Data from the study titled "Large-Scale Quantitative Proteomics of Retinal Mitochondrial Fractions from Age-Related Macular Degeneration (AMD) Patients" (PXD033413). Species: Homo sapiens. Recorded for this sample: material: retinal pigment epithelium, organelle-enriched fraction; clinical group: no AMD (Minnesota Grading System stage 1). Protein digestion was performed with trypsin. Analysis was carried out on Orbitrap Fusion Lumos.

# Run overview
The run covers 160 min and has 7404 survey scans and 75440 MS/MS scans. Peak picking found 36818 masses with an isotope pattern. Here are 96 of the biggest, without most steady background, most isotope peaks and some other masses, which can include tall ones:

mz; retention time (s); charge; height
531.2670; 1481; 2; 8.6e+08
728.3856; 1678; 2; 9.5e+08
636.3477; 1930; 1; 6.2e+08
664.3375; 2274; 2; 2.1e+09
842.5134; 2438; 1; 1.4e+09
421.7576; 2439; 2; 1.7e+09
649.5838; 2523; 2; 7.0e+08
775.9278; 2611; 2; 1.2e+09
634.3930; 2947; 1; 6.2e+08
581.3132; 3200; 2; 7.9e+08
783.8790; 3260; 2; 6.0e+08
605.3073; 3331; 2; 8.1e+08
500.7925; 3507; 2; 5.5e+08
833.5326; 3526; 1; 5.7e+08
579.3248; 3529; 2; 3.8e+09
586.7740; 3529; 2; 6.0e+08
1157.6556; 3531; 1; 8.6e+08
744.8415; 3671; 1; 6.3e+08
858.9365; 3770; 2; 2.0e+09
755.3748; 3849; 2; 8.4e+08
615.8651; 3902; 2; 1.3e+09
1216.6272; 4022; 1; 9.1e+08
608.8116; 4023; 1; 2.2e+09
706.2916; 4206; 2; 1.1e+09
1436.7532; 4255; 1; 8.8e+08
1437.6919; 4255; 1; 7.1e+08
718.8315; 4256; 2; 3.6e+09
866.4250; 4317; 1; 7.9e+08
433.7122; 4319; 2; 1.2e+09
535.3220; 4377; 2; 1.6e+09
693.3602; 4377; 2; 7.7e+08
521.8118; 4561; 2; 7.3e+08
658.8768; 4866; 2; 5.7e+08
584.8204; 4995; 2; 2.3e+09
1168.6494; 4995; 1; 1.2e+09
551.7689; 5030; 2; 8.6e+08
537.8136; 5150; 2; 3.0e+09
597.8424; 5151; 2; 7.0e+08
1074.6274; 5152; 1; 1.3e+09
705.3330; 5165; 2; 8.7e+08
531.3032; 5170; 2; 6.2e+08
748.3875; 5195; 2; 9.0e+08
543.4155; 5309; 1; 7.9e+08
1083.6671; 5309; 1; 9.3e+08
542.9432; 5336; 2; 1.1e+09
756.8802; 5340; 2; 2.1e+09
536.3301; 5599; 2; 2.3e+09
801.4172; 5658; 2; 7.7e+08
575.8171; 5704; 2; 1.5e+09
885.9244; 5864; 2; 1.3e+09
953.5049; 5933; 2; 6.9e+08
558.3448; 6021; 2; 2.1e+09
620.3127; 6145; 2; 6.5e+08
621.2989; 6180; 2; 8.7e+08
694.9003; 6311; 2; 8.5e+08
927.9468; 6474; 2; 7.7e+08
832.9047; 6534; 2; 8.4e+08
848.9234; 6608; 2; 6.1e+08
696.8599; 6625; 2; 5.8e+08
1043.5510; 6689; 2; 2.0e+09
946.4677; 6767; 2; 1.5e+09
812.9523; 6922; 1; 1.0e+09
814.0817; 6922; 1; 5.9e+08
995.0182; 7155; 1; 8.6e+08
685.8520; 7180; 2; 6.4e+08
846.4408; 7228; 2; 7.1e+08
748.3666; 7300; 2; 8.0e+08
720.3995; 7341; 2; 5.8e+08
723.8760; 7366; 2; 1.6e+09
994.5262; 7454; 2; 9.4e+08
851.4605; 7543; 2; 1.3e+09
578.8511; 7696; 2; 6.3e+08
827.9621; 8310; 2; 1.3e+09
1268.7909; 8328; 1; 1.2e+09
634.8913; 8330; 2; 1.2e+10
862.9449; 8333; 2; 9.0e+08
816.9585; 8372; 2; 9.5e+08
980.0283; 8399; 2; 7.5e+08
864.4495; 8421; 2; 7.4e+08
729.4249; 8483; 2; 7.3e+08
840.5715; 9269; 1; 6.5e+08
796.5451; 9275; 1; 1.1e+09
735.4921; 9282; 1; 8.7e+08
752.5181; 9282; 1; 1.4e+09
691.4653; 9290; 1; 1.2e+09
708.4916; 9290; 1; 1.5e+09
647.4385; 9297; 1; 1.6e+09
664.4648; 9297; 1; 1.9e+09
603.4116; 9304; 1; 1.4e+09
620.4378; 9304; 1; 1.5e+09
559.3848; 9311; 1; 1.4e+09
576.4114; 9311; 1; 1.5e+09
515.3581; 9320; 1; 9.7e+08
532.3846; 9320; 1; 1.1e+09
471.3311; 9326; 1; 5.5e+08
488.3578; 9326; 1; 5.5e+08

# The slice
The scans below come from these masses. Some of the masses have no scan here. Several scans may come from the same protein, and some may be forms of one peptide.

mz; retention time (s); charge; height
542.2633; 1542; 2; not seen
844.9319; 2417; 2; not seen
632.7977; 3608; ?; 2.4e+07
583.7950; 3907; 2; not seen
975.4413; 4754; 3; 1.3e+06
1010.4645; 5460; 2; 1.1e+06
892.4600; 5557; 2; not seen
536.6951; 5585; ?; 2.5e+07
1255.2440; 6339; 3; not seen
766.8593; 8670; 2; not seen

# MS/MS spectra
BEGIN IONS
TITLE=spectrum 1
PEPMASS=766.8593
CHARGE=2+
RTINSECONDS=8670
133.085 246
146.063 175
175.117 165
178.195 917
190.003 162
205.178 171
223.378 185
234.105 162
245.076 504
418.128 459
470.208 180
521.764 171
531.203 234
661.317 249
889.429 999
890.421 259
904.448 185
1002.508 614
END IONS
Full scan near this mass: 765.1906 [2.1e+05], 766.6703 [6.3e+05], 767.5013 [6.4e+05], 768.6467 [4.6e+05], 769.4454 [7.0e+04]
Marked peaks: {"y1": 175.12, "y5": 661.32, "y7": 889.43, "y8": 1002.51, "b3": 418.13, "b4": 531.20, "a1": 146.06, "internal-ED": 245.08}
Proposed peptides:
  [+42.0106]-MEDLLDLDEELR	0.90
From: Intraflagellar transport protein 43 homolog (IFT43, Q96FT9)

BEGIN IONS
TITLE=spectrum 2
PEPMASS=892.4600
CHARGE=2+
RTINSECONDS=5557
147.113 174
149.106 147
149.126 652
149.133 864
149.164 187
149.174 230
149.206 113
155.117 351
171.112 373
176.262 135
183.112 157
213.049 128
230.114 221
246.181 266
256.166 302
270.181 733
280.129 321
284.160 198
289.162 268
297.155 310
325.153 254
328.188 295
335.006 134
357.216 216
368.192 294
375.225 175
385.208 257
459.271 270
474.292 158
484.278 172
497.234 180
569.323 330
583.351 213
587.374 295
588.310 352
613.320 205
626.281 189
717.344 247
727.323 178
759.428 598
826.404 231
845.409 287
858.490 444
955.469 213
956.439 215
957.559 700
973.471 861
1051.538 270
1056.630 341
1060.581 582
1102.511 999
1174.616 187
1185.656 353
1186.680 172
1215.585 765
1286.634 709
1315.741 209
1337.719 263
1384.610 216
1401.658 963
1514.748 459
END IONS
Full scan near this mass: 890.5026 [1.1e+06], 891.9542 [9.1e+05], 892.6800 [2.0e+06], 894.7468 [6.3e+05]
Marked peaks: {"y2": 289.16, "y4": 459.27, "y5": 588.31, "y6": 717.34, "y7": 845.41, "y8": 973.47, "y9": 1102.51, "y10": 1215.59, "y11": 1286.63, "y12": 1401.66, "y13": 1514.75, "b2": 171.11, "b3": 270.18, "b6": 569.32, "y8-H2O": 955.47, "y8-NH3": 956.44, "internal-VLD": 328.19}
Proposed peptides:
  GIVLDALEQQEEGINR	0.99
From: PRA1 family protein 3 (ARL6IP5, O75915)

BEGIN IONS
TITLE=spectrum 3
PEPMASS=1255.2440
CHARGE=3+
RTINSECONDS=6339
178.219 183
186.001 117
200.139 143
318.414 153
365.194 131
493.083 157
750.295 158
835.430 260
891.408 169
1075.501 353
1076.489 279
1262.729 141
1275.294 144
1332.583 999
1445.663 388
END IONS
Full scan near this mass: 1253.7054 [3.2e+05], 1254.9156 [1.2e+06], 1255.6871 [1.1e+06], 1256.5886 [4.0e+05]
Marked peaks: {"y8": 891.41, "y10": 1075.50, "y12": 1332.58, "y13": 1445.66, "b3": 365.19, "b7": 835.43}
Proposed peptides:
  HQVLLEDPEQEGSAEEEELGVLPC[+57.0215]PSTSLDGENR	0.60
From: Rho guanine nucleotide exchange factor 11 (ARHGEF11, O15085), if the peptide is right

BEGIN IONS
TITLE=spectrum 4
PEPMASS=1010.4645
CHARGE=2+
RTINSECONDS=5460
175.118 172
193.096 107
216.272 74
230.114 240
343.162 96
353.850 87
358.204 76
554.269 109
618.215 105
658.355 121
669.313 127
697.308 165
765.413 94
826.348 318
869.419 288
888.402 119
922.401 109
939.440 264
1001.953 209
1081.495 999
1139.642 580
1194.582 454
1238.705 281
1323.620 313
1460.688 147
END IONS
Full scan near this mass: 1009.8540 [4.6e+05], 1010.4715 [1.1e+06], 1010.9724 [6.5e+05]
Marked peaks: {"y1": 175.12, "y4": 554.27, "y7": 869.42, "y9": 1081.50, "y10": 1194.58, "y11": 1323.62, "y12": 1460.69, "y15²⁺": 888.40, "b6": 697.31, "b7": 826.35, "b8": 939.44, "b12²⁺": 669.31, "b8-NH3": 922.40, "p-NH3²⁺": 1001.95}
Proposed peptides:
  MLNSNHELPDVSEFMTR	0.99
From: Endoplasmic reticulum membrane protein complex subunit 7 (EMC7, Q9NPA0)

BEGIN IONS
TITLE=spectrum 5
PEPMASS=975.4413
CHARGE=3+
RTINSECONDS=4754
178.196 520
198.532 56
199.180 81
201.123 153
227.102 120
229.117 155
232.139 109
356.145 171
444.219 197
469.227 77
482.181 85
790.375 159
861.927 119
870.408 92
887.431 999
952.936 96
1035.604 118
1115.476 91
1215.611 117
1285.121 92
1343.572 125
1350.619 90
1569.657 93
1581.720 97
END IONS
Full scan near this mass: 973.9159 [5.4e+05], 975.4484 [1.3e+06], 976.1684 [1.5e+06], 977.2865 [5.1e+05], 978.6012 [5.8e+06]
Marked peaks: {"y8": 790.38, "y9": 887.43, "y9²⁺": 444.22, "y15": 1581.72, "y18²⁺": 952.94, "b2": 229.12, "b12": 1343.57, "b14": 1569.66, "y9-NH3": 870.41, "a2": 201.12, "internal-EP": 227.10, "internal-EPE": 356.15, "internal-PEEL": 469.23}
Proposed peptides:
  VELDDSDVFHGEPEPEELPGGTGSQQR	0.60
From: Rho guanine nucleotide exchange factor 11 (ARHGEF11, O15085), if the peptide is right

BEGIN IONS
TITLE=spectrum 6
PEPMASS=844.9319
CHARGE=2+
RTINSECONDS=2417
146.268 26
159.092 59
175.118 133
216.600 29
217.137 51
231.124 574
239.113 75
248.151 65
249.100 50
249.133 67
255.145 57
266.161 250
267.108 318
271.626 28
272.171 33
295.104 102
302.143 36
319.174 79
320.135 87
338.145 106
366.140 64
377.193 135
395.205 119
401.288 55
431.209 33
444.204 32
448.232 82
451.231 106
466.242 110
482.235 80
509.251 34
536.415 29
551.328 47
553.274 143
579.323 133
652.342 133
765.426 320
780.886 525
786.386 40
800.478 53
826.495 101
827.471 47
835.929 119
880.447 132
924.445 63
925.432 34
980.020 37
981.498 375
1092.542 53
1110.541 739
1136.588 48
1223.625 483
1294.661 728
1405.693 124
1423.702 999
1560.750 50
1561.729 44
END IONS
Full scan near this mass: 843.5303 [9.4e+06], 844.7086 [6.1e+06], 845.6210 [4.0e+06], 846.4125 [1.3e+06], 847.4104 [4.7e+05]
Marked peaks: {"y1": 175.12, "y3": 319.17, "y4": 482.24, "y5": 553.27, "y6": 652.34, "y7": 765.43, "y8": 880.45, "y9": 981.50, "y10": 1110.54, "y11": 1223.63, "y12": 1294.66, "y13": 1423.70, "y14": 1560.75, "y14²⁺": 780.89, "b2": 266.16, "b3": 395.21, "b4": 466.24, "b5": 579.32, "b8": 924.45, "b10": 1136.59, "y3-NH3": 302.14, "y10-H2O": 1092.54, "y13-H2O": 1405.69, "b2-H2O": 248.15, "b2-NH3": 249.13, "b3-H2O": 377.19, "b4-H2O": 448.23, "a5": 551.33, "p-H2O²⁺": 835.93, "internal-HE-CO": 239.11, "internal-HE-H2O": 249.10, "internal-HE": 267.11, "internal-HEA-H2O": 320.14, "internal-HEA": 338.15, "internal-HEAI": 451.23}
Proposed peptides:
  KHEAIETDIVAYSGR	0.99
From: Spectrin beta chain, non-erythrocytic 2 (SPTBN2, O15020)

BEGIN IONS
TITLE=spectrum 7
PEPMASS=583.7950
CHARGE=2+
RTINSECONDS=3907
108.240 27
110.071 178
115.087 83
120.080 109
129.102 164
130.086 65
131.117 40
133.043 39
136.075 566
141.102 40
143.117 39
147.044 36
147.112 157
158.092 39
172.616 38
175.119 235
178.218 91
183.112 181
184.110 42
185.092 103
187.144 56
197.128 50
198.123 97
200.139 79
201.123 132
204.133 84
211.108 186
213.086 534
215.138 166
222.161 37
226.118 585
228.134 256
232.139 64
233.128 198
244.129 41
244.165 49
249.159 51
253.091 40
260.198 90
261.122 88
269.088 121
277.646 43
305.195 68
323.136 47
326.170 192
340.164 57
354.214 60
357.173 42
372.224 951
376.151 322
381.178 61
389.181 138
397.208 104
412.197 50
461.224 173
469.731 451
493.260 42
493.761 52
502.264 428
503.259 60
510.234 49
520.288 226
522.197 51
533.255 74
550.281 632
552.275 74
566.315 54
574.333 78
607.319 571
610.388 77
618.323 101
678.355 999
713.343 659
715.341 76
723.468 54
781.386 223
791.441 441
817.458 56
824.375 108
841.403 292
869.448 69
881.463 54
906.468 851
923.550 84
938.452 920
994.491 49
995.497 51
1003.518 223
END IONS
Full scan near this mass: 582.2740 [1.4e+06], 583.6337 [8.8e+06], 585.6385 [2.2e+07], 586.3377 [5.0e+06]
Marked peaks: {"y1": 175.12, "y4": 520.29, "y5": 607.32, "y6": 678.36, "y7": 791.44, "y8": 906.47, "y9": 1003.52, "y9²⁺": 502.26, "b2": 261.12, "b3": 376.15, "y1-NH3": 158.09, "y4-NH3": 503.26, "y9-H2O²⁺": 493.26, "a2": 233.13, "internal-PDI": 326.17, "internal-PDIA": 397.21, "imm(F)": 120.08, "imm(Y)": 136.08}
Proposed peptides:
  YPDIASPTFR	0.99
From: Neuron navigator 3 (NAV3, Q8IVL0)

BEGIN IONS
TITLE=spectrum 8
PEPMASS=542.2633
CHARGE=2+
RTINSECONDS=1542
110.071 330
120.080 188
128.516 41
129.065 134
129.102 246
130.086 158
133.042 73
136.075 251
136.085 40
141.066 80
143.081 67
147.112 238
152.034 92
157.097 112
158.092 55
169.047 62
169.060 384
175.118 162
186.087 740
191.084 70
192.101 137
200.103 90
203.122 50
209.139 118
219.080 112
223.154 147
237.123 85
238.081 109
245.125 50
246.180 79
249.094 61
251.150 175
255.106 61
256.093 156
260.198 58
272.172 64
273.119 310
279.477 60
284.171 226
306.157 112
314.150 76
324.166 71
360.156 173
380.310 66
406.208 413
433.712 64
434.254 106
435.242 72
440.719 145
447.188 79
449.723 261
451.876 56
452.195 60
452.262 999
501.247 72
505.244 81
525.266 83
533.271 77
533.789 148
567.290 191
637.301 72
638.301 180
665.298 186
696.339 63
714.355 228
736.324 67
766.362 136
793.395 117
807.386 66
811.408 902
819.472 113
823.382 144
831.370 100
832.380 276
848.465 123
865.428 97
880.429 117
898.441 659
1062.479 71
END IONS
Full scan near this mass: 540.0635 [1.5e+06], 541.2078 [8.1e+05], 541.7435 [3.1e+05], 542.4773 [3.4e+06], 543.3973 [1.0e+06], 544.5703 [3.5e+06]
Marked peaks: {"y1": 147.11, "y2": 284.17, "y4": 452.26, "y5": 567.29, "y6": 714.36, "y7": 811.41, "y7²⁺": 406.21, "y8": 898.44, "y8²⁺": 449.72, "b2": 186.09, "b3": 273.12, "y1-H2O": 129.10, "y1-NH3": 130.09, "y6-H2O": 696.34, "y7-H2O": 793.40, "y8-H2O": 880.43, "y8-H2O²⁺": 440.72, "y9-NH3²⁺": 505.24, "b2-NH3": 169.06, "b3-H2O": 255.11, "b3-NH3": 256.09, "a2": 158.09, "a3": 245.13, "internal-PAH": 306.16, "internal-PFD": 360.16, "internal-SPFD": 447.19, "internal-PFDPAH": 665.30, "imm(H)": 110.07, "imm(F)": 120.08}
Proposed peptides:
  GQSPFDPAHK	0.99
From: Semaphorin-4A (SEMA4A, Q9H3S1)

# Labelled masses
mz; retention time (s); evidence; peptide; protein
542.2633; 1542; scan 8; GQSPFDPAHK; SEMA4A
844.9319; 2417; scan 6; KHEAIETDIVAYSGR; SPTBN2
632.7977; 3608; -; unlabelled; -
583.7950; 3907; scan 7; YPDIASPTFR; NAV3
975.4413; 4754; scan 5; VELDDSDVFHGEPEPEELPGGTGSQQR (uncertain); ARHGEF11, if the peptide is right
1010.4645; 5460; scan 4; MLNSNHELPDVSEFMTR; EMC7
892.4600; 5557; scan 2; GIVLDALEQQEEGINR; ARL6IP5
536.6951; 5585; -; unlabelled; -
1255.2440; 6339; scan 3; HQVLLEDPEQEGSAEEEELGVLPC[+57.0215]PSTSLDGENR (uncertain); ARHGEF11, if the peptide is right
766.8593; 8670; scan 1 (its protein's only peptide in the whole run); [+42.0106]-MEDLLDLDEELR; IFT43 (rests on one peptide)